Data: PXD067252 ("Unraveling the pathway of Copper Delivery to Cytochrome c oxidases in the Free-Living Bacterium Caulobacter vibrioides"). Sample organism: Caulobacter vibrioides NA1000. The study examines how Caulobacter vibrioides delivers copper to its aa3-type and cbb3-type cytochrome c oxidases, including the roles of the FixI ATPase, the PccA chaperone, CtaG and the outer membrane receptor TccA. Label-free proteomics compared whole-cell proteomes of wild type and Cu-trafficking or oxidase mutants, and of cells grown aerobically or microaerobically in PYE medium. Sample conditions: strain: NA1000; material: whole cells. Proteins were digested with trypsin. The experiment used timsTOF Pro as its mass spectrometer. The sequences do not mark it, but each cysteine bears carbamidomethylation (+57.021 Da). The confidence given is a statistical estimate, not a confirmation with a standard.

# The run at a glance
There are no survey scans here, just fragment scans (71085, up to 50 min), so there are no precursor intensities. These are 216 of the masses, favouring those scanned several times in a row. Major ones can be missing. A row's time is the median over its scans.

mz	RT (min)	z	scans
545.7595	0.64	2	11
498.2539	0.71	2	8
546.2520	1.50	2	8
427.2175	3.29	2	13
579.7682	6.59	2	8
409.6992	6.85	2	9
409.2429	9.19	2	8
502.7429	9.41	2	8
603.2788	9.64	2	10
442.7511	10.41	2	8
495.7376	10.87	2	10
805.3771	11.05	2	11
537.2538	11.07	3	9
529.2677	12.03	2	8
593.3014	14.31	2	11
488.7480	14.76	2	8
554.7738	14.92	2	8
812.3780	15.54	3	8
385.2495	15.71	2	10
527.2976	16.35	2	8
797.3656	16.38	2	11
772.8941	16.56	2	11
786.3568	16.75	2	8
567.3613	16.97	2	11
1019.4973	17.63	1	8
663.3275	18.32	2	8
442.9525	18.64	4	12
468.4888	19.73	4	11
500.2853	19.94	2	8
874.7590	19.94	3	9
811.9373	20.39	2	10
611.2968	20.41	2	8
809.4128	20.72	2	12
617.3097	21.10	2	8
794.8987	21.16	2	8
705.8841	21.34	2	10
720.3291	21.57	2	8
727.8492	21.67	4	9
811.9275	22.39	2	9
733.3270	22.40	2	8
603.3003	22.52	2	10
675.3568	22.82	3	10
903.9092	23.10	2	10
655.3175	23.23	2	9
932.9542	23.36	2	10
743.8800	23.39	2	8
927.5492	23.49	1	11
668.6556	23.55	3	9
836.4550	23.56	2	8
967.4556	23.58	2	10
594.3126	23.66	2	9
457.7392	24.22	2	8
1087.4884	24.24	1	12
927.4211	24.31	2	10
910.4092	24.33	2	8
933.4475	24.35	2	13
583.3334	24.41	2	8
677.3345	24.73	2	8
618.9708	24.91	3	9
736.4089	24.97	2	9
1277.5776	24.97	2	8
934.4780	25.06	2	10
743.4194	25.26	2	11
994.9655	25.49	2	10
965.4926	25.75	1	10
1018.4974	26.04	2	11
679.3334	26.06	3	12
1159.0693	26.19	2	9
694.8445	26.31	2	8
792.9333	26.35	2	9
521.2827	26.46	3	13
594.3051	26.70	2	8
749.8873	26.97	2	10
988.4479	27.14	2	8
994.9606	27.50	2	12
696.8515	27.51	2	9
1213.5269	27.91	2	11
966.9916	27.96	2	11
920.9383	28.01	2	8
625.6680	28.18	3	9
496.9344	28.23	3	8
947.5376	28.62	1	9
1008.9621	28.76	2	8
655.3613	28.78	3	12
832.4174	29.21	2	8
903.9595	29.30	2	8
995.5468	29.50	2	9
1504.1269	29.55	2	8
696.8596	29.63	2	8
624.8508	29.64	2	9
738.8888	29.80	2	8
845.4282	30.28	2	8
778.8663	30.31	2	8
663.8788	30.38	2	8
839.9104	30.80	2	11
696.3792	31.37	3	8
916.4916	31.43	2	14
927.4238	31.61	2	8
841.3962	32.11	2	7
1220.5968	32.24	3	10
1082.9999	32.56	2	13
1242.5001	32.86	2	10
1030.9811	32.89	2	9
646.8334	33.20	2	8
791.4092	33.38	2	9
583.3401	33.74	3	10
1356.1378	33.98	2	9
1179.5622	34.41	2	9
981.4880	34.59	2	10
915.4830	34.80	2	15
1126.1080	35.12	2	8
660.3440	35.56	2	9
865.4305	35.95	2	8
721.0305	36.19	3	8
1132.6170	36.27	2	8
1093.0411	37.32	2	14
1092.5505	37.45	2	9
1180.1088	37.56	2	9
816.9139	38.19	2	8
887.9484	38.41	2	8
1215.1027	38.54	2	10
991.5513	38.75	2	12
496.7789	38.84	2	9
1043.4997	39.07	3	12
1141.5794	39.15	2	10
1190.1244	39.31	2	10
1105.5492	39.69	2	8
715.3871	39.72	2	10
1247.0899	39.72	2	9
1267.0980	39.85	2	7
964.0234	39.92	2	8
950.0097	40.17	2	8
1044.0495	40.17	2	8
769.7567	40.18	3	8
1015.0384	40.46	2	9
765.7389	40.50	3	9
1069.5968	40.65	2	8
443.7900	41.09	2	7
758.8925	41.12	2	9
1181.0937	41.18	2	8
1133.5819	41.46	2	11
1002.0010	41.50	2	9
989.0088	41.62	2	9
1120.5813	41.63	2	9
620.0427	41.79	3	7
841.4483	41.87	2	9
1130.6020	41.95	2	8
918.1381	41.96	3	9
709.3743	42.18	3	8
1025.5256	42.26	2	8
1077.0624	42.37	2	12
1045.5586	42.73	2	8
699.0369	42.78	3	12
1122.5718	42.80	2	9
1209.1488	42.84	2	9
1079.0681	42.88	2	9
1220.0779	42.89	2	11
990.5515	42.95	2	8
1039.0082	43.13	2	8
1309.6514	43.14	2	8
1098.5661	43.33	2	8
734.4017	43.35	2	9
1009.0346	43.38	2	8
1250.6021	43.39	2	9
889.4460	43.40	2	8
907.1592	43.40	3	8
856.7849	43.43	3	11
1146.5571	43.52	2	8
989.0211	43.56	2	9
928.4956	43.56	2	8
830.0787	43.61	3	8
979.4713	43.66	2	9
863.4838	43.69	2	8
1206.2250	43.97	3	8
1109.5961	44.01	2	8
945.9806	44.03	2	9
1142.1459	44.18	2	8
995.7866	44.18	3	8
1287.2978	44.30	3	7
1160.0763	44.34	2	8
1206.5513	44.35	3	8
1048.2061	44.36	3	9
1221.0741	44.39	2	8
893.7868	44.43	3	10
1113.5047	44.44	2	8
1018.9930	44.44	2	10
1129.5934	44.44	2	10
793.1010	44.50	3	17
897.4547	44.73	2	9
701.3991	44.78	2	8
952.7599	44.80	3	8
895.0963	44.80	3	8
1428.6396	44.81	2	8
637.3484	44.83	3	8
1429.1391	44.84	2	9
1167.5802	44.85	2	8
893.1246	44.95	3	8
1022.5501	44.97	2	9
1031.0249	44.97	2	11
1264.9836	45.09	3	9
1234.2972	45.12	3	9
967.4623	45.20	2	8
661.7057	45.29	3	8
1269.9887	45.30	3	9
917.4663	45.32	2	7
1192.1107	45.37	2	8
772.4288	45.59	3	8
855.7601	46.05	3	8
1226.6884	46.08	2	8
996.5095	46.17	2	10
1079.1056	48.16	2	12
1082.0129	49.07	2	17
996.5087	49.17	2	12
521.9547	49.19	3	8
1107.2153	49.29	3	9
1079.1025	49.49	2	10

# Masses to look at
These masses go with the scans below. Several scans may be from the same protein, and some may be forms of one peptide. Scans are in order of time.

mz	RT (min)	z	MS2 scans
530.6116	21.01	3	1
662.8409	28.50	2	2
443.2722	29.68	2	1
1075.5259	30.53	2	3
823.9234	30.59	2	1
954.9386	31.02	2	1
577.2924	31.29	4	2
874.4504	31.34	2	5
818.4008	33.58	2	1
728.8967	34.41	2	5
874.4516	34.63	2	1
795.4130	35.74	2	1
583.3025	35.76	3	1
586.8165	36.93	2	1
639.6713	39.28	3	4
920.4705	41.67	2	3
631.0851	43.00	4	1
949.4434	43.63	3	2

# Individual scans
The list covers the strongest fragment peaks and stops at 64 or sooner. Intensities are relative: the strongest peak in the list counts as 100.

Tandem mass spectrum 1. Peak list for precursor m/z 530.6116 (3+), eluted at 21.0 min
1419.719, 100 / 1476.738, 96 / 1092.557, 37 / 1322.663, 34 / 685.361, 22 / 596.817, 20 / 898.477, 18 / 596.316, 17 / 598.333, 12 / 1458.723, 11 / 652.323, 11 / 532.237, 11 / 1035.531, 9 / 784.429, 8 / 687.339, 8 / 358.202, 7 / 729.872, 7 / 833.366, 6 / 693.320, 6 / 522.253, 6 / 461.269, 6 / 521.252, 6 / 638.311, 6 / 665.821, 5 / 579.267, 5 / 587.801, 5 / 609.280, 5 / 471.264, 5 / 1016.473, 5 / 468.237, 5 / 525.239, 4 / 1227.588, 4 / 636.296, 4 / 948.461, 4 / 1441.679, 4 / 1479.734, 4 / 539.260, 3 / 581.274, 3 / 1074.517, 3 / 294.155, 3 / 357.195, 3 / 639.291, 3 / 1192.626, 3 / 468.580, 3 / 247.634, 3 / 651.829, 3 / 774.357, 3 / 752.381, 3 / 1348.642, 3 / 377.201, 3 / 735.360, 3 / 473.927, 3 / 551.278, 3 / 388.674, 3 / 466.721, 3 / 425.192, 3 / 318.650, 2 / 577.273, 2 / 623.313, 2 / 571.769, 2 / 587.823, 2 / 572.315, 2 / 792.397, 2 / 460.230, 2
Annotation: 1419.719: y13; 1476.738: y14; 1092.557: y10; 1322.663: y12; 685.361: y6; 596.817: y11^2 isotope; 898.477: y8; 596.316: y11^2; 598.333: y5; 1458.723: y14-H2O; 1035.531: y9; 784.429: y7; 729.872: y14-H2O^2; 522.253: internal PMVGH; 461.269: y4; 665.821: b13^2; 587.801: y11-NH3^2; 636.296: internal PMVGHN; 294.155: internal VGH
Shortlist:
- IGPMVGHNVSHSNIK (0.99)
Protein: Large ribosomal subunit protein bL28 (rpmB, B8H0R5)

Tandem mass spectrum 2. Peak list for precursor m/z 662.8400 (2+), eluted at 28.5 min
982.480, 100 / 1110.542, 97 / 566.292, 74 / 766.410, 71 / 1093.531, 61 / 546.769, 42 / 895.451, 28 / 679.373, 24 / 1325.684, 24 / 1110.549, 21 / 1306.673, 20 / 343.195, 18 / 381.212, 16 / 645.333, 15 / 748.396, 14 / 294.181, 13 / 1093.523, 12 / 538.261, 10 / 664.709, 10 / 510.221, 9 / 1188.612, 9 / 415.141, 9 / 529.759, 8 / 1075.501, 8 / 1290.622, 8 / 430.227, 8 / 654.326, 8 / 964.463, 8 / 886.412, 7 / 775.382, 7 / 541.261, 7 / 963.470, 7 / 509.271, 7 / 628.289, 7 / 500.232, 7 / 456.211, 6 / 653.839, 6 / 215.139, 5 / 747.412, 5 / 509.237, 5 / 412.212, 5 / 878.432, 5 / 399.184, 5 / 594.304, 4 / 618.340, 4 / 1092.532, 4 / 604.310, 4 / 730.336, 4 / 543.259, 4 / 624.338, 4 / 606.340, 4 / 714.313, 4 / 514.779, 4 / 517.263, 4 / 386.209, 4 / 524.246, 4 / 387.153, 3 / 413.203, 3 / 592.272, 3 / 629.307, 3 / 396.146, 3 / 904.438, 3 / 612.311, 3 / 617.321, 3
Annotation: 982.480: y9; 1110.542: y10; 566.292: y5; 766.410: y7; 546.769: y10-H2O^2; 895.451: y8; 679.373: y6; 343.195: b3; 381.212: y3; 748.396: y7-H2O; 294.181: y2; 1093.523: y10-NH3; 430.227: b4; 654.326: precursor-NH3^2; 964.463: y9-H2O; 541.261: b5-H2O; 509.271: y4; 628.289: b6-H2O; 653.839: precursor-H2O^2; 215.139: b2; 878.432: y8-NH3; 1092.532: y10-H2O; 413.203: b4-NH3; 612.311: y11^2
Shortlist:
- TLQSESLGQSFK (0.99)
Protein: Large ribosomal subunit protein bL28 (rpmB, B8H0R5)

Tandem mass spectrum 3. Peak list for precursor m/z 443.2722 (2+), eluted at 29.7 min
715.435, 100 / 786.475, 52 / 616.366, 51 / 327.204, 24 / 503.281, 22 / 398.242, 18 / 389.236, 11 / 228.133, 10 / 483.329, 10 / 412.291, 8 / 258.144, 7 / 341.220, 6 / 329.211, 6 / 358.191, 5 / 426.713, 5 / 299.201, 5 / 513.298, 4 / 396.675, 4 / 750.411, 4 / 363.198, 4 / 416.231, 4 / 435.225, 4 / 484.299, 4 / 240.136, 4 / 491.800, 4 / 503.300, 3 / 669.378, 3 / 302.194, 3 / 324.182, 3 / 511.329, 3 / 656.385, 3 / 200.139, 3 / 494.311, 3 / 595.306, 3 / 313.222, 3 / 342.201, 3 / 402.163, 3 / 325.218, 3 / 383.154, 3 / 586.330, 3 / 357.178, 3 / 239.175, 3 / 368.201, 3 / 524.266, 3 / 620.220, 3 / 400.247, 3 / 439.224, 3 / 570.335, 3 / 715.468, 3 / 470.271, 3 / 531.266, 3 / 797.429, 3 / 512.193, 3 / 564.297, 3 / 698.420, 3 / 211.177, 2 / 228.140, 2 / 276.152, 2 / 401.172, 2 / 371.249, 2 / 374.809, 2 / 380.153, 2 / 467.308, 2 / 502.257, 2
Annotation: 715.435: y6; 786.475: y7; 616.366: y5; 327.204: internal VLN; 503.281: y4; 398.242: internal AVLN; 389.236: y3; 228.133: internal LN; 258.144: y2-H2O; 341.220: internal LNI; 200.139: internal LN-CO; 357.178: internal NIE; 698.420: y6-NH3; 276.152: y2
Shortlist:
- VAVLNIEK (0.99)
Protein: Outer membrane efflux protein (CCNA_00849, A0A0H3C7Y7)

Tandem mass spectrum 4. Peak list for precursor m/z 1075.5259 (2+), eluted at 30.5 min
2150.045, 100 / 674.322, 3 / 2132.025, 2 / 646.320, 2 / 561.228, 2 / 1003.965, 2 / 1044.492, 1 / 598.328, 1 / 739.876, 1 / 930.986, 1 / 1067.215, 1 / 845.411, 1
Annotation: 2150.045: precursor; 674.322: b6; 646.320: a6; 561.228: b5; 598.328: y5; 930.986: y18^2; 845.411: b16^2
Shortlist:
- CELTGIGPMVGHNVSHSNIK (0.90)
Protein: Large ribosomal subunit protein bL28 (rpmB, B8H0R5)

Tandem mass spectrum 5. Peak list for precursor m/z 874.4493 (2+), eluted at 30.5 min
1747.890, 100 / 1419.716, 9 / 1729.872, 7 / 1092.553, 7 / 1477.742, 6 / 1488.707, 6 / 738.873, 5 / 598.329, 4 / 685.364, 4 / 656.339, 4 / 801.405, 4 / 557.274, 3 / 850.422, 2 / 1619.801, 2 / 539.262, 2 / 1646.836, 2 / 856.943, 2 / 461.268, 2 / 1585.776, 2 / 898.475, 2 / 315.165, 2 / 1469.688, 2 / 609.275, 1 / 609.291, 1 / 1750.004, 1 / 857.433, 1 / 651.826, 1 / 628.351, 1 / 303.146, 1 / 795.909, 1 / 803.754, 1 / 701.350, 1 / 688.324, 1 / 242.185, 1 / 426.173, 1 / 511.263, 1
Compared with scan 1, the neutral mass is about 158.07 Da heavier. The peaks in common include scan 1's y4, y5, y6, y8, y10 and y13.
Annotation: 1747.890: precursor; 1419.716: y13; 1092.553: y10; 1488.707: b15; 738.873: y14^2; 598.329: y5; 685.364: y6; 656.339: b7; 801.405: b16^2; 557.274: b6; 850.422: b9; 539.262: b6-H2O; 1646.836: y16; 461.268: y4; 898.475: y8; 315.165: internal SNI; 628.351: a7; 701.350: y13-H2O^2; 242.185: y2-H2O; 426.173: internal SHSN
Shortlist:
- TGIGPMVGHNVSHSNIK (0.99)
Protein: Large ribosomal subunit protein bL28 (rpmB, B8H0R5)

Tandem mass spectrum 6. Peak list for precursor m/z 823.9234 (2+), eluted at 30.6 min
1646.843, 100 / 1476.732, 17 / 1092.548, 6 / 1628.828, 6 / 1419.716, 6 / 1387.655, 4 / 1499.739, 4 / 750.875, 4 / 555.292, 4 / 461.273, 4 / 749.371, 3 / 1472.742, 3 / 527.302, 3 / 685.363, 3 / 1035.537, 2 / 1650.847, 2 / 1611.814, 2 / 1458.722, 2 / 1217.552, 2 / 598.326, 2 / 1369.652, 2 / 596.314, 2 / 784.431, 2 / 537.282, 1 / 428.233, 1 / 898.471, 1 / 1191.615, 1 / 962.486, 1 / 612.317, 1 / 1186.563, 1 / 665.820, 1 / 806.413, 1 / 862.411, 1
Against scan 1, the neutral mass is about 57.02 Da heavier. Shared peaks include that scan's y6, y7, y8, y9, y10, y11^2, y13 and y14.
Annotation: 1646.843: precursor; 1476.732: y14; 1092.548: y10; 1419.716: y13; 1387.655: b14; 750.875: b15^2; 555.292: b6; 461.273: y4; 749.371: b8; 527.302: a6; 685.363: y6; 1035.537: y9; 1458.722: y14-H2O; 598.326: y5; 1369.652: b14-H2O; 596.314: y11^2; 784.431: y7; 537.282: b6-H2O; 898.471: y8; 1191.615: y11; 962.486: b10; 612.317: b7; 1186.563: b12
Shortlist:
- GIGPMVGHNVSHSNIK (0.99)
Protein: Large ribosomal subunit protein bL28 (rpmB, B8H0R5)

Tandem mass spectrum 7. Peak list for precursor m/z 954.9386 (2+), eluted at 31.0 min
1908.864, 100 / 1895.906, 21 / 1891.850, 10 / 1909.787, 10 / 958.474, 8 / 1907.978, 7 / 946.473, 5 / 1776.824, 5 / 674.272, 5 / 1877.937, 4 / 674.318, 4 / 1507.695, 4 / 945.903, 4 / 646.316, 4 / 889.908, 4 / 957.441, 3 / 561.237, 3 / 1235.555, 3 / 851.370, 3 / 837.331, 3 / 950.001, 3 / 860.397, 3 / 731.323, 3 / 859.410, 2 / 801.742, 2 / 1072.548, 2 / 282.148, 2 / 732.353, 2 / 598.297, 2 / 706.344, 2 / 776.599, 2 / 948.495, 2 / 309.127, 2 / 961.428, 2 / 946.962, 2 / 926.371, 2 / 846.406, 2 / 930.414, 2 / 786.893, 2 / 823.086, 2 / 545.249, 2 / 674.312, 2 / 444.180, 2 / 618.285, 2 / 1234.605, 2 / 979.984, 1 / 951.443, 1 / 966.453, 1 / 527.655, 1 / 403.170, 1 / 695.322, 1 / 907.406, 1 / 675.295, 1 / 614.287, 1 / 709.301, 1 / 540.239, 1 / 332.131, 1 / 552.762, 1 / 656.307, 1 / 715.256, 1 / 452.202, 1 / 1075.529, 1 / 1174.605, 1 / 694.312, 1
Annotation: 1908.864: precursor; 1776.824: b17; 674.318: b6; 561.237: b5; 1235.555: y12; 851.370: y8; 444.180: y4; 618.285: y12^2; 403.170: b3; 675.295: b13-NH3^2; 656.307: b6-H2O
Shortlist:
- CELTGIGPMVGHNVSHSN (0.75)
Protein: Large ribosomal subunit protein bL28 (rpmB, B8H0R5), if the peptide is right

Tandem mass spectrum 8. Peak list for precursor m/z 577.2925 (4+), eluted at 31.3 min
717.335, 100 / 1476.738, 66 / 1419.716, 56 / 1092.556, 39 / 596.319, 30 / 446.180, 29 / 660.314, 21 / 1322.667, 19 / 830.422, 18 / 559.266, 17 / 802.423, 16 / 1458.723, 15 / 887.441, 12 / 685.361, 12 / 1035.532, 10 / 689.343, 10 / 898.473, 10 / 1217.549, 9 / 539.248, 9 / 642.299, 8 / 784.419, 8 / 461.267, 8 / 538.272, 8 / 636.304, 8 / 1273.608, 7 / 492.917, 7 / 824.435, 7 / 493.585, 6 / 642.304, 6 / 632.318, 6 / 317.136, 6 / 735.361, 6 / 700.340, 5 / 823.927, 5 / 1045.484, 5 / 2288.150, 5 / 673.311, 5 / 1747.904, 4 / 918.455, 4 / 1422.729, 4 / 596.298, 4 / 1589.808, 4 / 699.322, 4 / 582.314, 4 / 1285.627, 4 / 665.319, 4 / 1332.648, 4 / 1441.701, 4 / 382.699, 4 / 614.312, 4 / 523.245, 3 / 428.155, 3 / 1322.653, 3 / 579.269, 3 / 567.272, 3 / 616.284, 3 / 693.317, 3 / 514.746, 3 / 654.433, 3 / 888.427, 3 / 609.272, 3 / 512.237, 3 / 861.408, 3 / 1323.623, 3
Against scan 5, this peptide measures about 558.26 Da heavier. The peaks in common include that scan's y4, y6, y8, y10 and y13.
Annotation: 717.335: b6; 1476.738: y14; 1419.716: y13; 1092.556: y10; 596.319: y11^2; 446.180: b3; 660.314: b5; 1322.667: y12; 830.422: b7; 559.266: b4; 802.423: a7; 1458.723: y14-H2O; 887.441: b8; 685.361: y6; 1035.532: y9; 689.343: a6; 898.473: y8; 784.419: y7; 461.267: y4; 538.272: y10-NH3^2; 636.304: b12^2; 492.917: y14^3; 824.435: y16^2 isotope; 642.304: b5-H2O; 632.318: a5; 317.136: b2; 823.927: y16^2; 1747.904: y17; 1589.808: y15; 699.322: b6-H2O
Shortlist:
- RCELTGIGPMVGHNVSHSNIK (0.99)
Protein: Large ribosomal subunit protein bL28 (rpmB, B8H0R5)

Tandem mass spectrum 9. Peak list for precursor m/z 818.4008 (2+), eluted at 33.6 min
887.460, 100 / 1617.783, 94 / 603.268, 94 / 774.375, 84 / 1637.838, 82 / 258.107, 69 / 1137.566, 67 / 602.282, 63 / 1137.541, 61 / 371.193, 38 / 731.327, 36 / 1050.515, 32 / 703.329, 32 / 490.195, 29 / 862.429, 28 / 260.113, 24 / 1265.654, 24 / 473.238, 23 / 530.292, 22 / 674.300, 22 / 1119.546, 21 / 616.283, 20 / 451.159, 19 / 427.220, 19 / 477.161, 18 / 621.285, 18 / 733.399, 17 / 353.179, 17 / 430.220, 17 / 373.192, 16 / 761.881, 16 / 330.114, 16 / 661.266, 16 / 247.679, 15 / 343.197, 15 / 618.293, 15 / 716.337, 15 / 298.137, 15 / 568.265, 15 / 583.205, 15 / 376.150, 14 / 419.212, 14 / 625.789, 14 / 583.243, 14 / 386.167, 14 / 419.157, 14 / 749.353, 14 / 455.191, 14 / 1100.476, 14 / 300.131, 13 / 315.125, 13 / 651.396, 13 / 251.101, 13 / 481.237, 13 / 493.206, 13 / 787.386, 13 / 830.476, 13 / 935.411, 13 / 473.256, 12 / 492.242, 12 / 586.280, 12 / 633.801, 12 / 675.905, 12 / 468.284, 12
Annotation: 887.460: y8; 774.375: y7; 258.107: b3; 1137.566: y10; 602.282: y5; 371.193: b4; 731.327: b7-H2O; 1050.515: y9; 703.329: y6; 862.429: b8; 473.238: y4; 1119.546: y10-H2O; 353.179: b4-H2O; 343.197: a4; 568.265: b6-H2O; 749.353: b7; 481.237: b5-H2O; 492.242: internal LQSY; 586.280: b6
Shortlist:
- DAALQSYLATEQT[Dehydrated]SR (0.45)
- DAALQSYLATEQTS[Dehydrated]R (0.35)
The fragments leave the site open.
Protein: Outer membrane efflux protein (CCNA_00849, A0A0H3C7Y7)

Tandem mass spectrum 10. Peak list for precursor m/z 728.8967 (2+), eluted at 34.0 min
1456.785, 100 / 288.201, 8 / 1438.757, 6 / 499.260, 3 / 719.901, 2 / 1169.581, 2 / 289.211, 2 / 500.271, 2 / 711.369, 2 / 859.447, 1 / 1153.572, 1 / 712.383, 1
Annotation: 1456.785: precursor; 288.201: y2; 499.260: b4; 719.901: precursor-H2O^2; 1169.581: b12
Shortlist:
- QRVDGGAGSLLDLR (0.60)
Protein: Outer membrane efflux protein (CCNA_00849, A0A0H3C7Y7), if the peptide is right

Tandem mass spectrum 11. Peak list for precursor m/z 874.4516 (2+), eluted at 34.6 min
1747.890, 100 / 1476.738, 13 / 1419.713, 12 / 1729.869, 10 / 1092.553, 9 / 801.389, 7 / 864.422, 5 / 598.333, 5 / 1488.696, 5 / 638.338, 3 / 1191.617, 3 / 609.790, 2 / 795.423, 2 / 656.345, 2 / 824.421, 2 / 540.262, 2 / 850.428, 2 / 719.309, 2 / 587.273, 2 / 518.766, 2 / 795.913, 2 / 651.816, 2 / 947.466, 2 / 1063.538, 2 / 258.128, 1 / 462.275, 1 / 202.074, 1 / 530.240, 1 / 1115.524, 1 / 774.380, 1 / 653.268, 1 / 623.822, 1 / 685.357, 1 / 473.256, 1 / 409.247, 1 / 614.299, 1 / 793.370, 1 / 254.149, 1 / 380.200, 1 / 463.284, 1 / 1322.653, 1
Same precursor as scan 5, but 4 min later. Recurring here: that scan's b7, b9, b15, b16^2, y5, y6, y10 and y13.
Annotation: 1747.890: precursor; 1476.738: y14; 1419.713: y13; 1092.553: y10; 801.389: b16^2; 598.333: y5; 1488.696: b15; 638.338: b7-H2O; 1191.617: y11; 795.423: y15^2; 656.345: b7; 850.428: b9; 1063.538: b11; 685.357: y6; 254.149: b3-H2O; 1322.653: y12
Shortlist:
- TGIGPMVGHNVSHSNIK (0.99)
Protein: Large ribosomal subunit protein bL28 (rpmB, B8H0R5)

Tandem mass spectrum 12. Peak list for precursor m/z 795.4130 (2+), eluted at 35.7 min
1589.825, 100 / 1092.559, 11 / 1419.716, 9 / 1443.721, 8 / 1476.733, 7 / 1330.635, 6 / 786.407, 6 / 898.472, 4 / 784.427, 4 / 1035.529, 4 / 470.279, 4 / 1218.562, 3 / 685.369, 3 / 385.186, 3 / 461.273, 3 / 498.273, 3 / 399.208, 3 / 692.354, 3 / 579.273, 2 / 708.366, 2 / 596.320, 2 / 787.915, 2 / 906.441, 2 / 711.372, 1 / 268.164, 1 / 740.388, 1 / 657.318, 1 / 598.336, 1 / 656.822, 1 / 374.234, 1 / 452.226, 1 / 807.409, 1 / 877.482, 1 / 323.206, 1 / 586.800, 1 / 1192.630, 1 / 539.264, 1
Same neutral mass as scan 1, at another charge, but 15 min later. Shared peaks include scan 1's y6, y7, y8, y9, y10, y11^2, y13 and y14.
Annotation: 1589.825: precursor; 1092.559: y10; 1419.716: y13; 1443.721: b14; 1476.733: y14; 1330.635: b13; 786.407: precursor-H2O^2; 898.472: y8; 784.427: y7; 1035.529: y9; 470.279: a5; 685.369: y6; 461.273: y4; 498.273: b5; 399.208: b4; 692.354: b7; 596.320: y11^2; 268.164: b3; 657.318: b13-NH3^2; 598.336: y5; 656.822: b13-H2O^2; 374.234: y3; 452.226: internal HSNI
Shortlist:
- IGPMVGHNVSHSNIK (0.99)
Protein: Large ribosomal subunit protein bL28 (rpmB, B8H0R5)

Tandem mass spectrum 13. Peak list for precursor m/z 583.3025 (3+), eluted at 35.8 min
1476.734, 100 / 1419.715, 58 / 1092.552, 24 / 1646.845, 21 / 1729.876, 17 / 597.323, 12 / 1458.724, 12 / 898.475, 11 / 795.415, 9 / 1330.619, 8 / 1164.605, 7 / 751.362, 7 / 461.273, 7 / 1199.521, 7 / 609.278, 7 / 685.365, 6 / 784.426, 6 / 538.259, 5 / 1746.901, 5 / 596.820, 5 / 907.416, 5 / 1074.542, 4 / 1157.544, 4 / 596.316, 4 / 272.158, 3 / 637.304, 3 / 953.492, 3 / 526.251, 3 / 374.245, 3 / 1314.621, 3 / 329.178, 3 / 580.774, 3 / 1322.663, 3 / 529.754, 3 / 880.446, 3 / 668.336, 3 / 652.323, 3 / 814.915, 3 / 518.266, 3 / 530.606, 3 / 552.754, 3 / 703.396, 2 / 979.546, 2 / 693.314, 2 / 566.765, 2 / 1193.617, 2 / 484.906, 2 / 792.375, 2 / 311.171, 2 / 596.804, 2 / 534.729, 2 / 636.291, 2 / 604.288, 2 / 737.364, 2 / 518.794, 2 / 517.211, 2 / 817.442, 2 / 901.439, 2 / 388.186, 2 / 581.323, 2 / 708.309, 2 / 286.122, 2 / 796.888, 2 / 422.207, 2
Same neutral mass as scan 5, in a different charge state, but 5 min later. The peaks in common include scan 5's y4, y6, y8, y10, y13 and y16.
Annotation: 1476.734: y14; 1419.715: y13; 1092.552: y10; 1646.845: y16; 1458.724: y14-H2O; 898.475: y8; 795.415: y15^2; 461.273: y4; 685.365: y6; 784.426: y7; 596.820: y11^2 isotope; 1074.542: y10-H2O; 596.316: y11^2; 272.158: b3; 374.245: y3; 329.178: b4; 1322.663: y12; 668.336: y6-NH3; 814.915: y16-H2O^2; 518.266: y9^2; 311.171: b4-H2O; 636.291: internal PMVGHN; 286.122: internal GPM
Shortlist:
- TGIGPMVGHNVSHSNIK (0.99)
Protein: Large ribosomal subunit protein bL28 (rpmB, B8H0R5)

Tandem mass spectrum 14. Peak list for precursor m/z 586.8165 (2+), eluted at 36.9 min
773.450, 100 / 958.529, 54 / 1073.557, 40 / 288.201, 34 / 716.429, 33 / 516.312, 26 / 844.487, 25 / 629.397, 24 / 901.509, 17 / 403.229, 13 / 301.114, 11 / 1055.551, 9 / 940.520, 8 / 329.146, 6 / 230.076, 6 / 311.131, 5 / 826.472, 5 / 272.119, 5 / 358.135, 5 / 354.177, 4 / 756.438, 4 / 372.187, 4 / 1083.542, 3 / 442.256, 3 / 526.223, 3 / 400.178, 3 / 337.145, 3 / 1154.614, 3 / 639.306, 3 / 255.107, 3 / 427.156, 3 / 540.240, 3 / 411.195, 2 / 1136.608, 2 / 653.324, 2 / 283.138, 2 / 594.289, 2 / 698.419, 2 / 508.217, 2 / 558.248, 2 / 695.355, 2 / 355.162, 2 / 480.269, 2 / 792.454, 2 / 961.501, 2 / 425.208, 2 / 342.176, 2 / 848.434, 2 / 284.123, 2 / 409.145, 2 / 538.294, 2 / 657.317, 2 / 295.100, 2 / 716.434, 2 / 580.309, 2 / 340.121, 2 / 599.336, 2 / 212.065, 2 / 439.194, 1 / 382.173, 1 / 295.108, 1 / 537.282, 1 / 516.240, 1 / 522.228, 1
Annotation: 773.450: y7; 958.529: y10; 1073.557: y11; 288.201: y2; 716.429: y6; 516.312: y4; 844.487: y8; 629.397: y5; 901.509: y9; 403.229: y3; 301.114: internal DGGA; 1055.551: y11-H2O; 940.520: y10-H2O; 329.146: b4; 230.076: internal DGG; 311.131: b4-H2O; 826.472: y8-H2O; 372.187: a5; 442.256: y9-H2O^2; 526.223: b7-H2O; 400.178: b5; 639.306: b8-H2O; 698.419: y6-H2O; 657.317: b8; 439.194: b6-H2O; 382.173: b5-H2O; 537.282: y11^2
Shortlist:
- VDGGAGSLLDLR (0.99)
Protein: Outer membrane efflux protein (CCNA_00849, A0A0H3C7Y7)

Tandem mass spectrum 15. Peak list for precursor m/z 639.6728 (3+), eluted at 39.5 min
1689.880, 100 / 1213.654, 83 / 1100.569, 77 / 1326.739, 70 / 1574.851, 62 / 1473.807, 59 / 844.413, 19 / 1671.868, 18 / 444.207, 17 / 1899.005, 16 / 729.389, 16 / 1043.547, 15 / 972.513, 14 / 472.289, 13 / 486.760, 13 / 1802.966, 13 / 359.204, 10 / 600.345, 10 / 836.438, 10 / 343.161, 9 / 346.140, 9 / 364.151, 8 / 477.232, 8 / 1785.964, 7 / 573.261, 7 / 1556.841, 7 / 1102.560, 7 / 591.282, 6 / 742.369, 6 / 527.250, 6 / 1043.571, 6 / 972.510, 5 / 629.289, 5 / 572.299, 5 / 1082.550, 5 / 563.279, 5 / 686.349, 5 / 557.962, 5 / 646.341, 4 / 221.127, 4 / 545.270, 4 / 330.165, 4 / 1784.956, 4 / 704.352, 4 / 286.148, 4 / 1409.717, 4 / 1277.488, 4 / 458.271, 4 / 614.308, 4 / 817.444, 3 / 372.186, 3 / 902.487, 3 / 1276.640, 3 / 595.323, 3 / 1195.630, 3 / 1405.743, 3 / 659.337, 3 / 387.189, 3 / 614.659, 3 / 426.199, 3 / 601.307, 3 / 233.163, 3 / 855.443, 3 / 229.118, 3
Annotation: 1689.880: y15; 1213.654: y11; 1100.569: y10; 1326.739: y12; 1574.851: y14; 1473.807: y13; 844.413: y7; 1671.868: y15-H2O; 444.207: b5; 729.389: y6; 1043.547: y9; 472.289: y4; 486.760: y8^2; 1802.966: y16; 359.204: y3; 600.345: y5; 836.438: y15-H2O^2; 343.161: b4; 346.140: internal DTF-H2O; 364.151: internal DTF; 477.232: internal LDTF; 1785.964: y16-H2O isotope; 573.261: b6-H2O; 1556.841: y14-H2O; 591.282: b6; 972.510: y8; 1082.550: y10-H2O; 563.279: a6; 686.349: b7-H2O; 330.165: internal LDT; 1784.956: y16-H2O; 817.444: b8; 372.186: internal GAKD; 659.337: b13^2; 387.189: internal GLDT; 426.199: b5-H2O; 229.118: internal LD
Shortlist:
- GGLDTFLLGAKDEQLSPR (0.99)
Protein: Large ribosomal subunit protein bL28 (rpmB, B8H0R5)

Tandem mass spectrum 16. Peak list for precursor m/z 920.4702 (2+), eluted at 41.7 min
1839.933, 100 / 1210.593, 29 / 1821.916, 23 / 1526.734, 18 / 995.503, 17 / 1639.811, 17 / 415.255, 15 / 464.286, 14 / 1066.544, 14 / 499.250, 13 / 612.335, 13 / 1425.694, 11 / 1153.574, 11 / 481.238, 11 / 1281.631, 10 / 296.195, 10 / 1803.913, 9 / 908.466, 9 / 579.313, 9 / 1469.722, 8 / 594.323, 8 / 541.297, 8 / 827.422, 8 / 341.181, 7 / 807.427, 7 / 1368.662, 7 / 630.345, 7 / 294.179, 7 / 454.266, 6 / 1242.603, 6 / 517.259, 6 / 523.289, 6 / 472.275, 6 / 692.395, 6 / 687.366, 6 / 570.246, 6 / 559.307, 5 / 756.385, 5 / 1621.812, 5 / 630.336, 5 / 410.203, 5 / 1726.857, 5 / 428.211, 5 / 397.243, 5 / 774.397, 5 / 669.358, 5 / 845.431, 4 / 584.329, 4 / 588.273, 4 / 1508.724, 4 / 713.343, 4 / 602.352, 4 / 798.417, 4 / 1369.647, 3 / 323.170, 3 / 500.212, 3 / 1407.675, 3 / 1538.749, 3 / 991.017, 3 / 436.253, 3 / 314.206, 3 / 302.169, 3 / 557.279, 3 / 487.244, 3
Annotation: 1839.933: precursor; 1210.593: y12; 1526.734: y16; 995.503: y9; 1639.811: y17; 415.255: b4; 464.286: y4; 1066.544: y10; 612.335: b7-H2O; 1425.694: y15; 1153.574: y11; 1281.631: y13; 296.195: b3-H2O; 908.466: y8; 579.313: y5; 541.297: b6-H2O; 827.422: b10-H2O; 807.427: y7; 1368.662: y14; 630.345: b7; 294.179: y2; 454.266: b5-H2O; 472.275: b5; 692.395: y6; 687.366: b8; 559.307: b6; 756.385: b9-H2O; 1621.812: y17-H2O; 1726.857: y18; 397.243: b4-H2O; 774.397: b9; 669.358: b8-H2O; 845.431: b10; 1508.724: y16-H2O; 713.343: y15^2; 602.352: a7; 1407.675: y15-H2O; 314.206: b3; 302.169: internal SLT
Shortlist:
- ISLTGSAGSASTDLDGLFK (0.95)
Protein: Outer membrane efflux protein (CCNA_00849, A0A0H3C7Y7)

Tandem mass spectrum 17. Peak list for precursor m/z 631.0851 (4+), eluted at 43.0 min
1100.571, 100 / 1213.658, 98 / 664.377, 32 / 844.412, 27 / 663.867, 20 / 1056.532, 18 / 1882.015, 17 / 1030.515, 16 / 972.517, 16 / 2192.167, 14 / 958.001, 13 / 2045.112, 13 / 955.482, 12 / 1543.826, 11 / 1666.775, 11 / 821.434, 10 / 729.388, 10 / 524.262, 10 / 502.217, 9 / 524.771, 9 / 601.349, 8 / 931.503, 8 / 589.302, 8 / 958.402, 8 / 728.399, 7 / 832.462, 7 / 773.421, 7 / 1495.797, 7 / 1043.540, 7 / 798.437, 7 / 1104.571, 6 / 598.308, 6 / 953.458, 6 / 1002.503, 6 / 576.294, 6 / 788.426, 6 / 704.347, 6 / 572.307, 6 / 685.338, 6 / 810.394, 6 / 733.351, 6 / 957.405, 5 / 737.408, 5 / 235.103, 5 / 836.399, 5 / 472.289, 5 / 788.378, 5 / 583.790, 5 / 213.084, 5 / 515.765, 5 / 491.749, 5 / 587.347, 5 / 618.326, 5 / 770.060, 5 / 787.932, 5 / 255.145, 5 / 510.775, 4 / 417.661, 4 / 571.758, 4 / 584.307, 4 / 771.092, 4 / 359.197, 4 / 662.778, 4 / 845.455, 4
Compared with scan 15, the neutral mass is about 604.31 Da heavier. Recurring here: scan 15's y4, y6, y7, y8, y9, y10 and y11.
Annotation: 1100.571: y10; 1213.658: y11; 844.412: y7; 663.867: y12^2; 1030.515: b10-H2O; 972.517: y8; 2192.167: y20; 2045.112: y19; 955.482: y8-NH3; 729.388: y6; 524.771: b10^2; 589.302: b11-H2O^2; 728.399: y13-H2O^2; 832.462: b8; 1043.540: y9; 598.308: b11^2; 737.408: y13^2; 472.289: y4; 515.765: b10-H2O^2; 787.932: y14^2; 255.145: y2-NH3; 845.455: y15^2
Shortlist:
- TLDFKGGLDTFLLGAKDEQLSPR (0.99)
Protein: Large ribosomal subunit protein bL28 (rpmB, B8H0R5)

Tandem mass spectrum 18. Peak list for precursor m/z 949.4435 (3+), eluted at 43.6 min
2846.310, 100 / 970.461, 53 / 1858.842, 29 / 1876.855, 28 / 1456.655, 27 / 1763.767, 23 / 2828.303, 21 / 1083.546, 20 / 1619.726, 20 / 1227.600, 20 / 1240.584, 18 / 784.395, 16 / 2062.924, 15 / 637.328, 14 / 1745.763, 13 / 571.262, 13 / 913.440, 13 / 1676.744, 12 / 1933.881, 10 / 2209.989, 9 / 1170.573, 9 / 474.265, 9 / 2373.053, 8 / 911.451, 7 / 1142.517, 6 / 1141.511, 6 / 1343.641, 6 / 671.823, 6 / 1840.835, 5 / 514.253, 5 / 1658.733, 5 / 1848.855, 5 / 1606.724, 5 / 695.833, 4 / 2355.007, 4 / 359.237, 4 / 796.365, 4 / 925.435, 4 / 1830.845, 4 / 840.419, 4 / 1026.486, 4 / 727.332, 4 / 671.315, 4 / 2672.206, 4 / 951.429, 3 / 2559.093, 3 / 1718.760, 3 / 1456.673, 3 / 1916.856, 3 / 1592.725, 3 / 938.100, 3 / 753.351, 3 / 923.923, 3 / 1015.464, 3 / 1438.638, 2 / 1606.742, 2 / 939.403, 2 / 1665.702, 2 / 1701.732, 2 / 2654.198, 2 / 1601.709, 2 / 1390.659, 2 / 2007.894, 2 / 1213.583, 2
Annotation: 2846.310: precursor; 970.461: y8; 1858.842: b17-H2O; 1876.855: b17; 1456.655: b13; 1763.767: b16; 1083.546: y9; 1619.726: b14; 1227.600: y11; 1240.584: b11; 784.395: y6; 2062.924: b19; 637.328: y5; 1745.763: b16-H2O; 571.262: b10^2; 913.440: y7; 1676.744: b15; 1933.881: b18; 2209.989: b20; 1170.573: y10; 474.265: y4; 2373.053: b21; 911.451: b8; 1142.517: b10 isotope; 1141.511: b10; 671.823: b12^2 isotope; 1658.733: b15-H2O; 1848.855: a17; 695.833: y12^2; 2355.007: b21-H2O; 359.237: y3; 840.419: b7; 1026.486: b9; 727.332: b6; 671.315: b12^2; 2672.206: b24; 2559.093: b23; 1916.856: b18-NH3; 753.351: y13^2; 1438.638: b13-H2O; 1606.742: y14; 2654.198: b24-H2O; 1601.709: b14-H2O; 1390.659: y12
Shortlist:
- TQREPDLADDVTDYGSIGEFYDALR (0.99)
Protein: Ferritin superfamily protein (CCNA_00592, A0A0H3C532)

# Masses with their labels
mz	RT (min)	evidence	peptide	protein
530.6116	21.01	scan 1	IGPMVGHNVSHSNIK	rpmB
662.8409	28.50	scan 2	TLQSESLGQSFK	rpmB
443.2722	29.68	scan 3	VAVLNIEK	Outer membrane efflux protein (A0A0H3C7Y7)
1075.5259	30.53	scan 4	CELTGIGPMVGHNVSHSNIK	rpmB
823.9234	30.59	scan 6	GIGPMVGHNVSHSNIK	rpmB
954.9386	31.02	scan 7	CELTGIGPMVGHNVSHSN (uncertain)	rpmB, if the peptide is right
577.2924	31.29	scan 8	RCELTGIGPMVGHNVSHSNIK	rpmB
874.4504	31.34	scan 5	TGIGPMVGHNVSHSNIK	rpmB
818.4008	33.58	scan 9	DAALQSYLATEQT[Dehydrated]SR (site uncertain)	Outer membrane efflux protein (A0A0H3C7Y7)
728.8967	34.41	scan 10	QRVDGGAGSLLDLR (uncertain)	Outer membrane efflux protein (A0A0H3C7Y7), if the peptide is right
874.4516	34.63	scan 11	TGIGPMVGHNVSHSNIK	rpmB
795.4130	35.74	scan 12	IGPMVGHNVSHSNIK	rpmB
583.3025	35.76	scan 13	TGIGPMVGHNVSHSNIK	rpmB
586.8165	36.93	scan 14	VDGGAGSLLDLR	Outer membrane efflux protein (A0A0H3C7Y7)
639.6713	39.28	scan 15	GGLDTFLLGAKDEQLSPR	rpmB
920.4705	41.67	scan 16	ISLTGSAGSASTDLDGLFK	Outer membrane efflux protein (A0A0H3C7Y7)
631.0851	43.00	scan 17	TLDFKGGLDTFLLGAKDEQLSPR	rpmB
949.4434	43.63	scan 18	TQREPDLADDVTDYGSIGEFYDALR	Ferritin superfamily protein (A0A0H3C532)

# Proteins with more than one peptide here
- Scans 1, 2, 4, 5, 6, 8, 11, 12, 13, 15 and 17: 8 peptides of Large ribosomal subunit protein bL28 (rpmB, B8H0R5). These scans cover residues 4-24, 37-48 and 58-80 of its 99 residues. Scan 7 may belong here too.
- Scans 3, 9, 14 and 16: 4 peptides of Outer membrane efflux protein (CCNA_00849, A0A0H3C7Y7). These scans cover residues 78-85, 150-164, 209-220 and 314-332 of its 467 residues. Scan 10 may belong here too.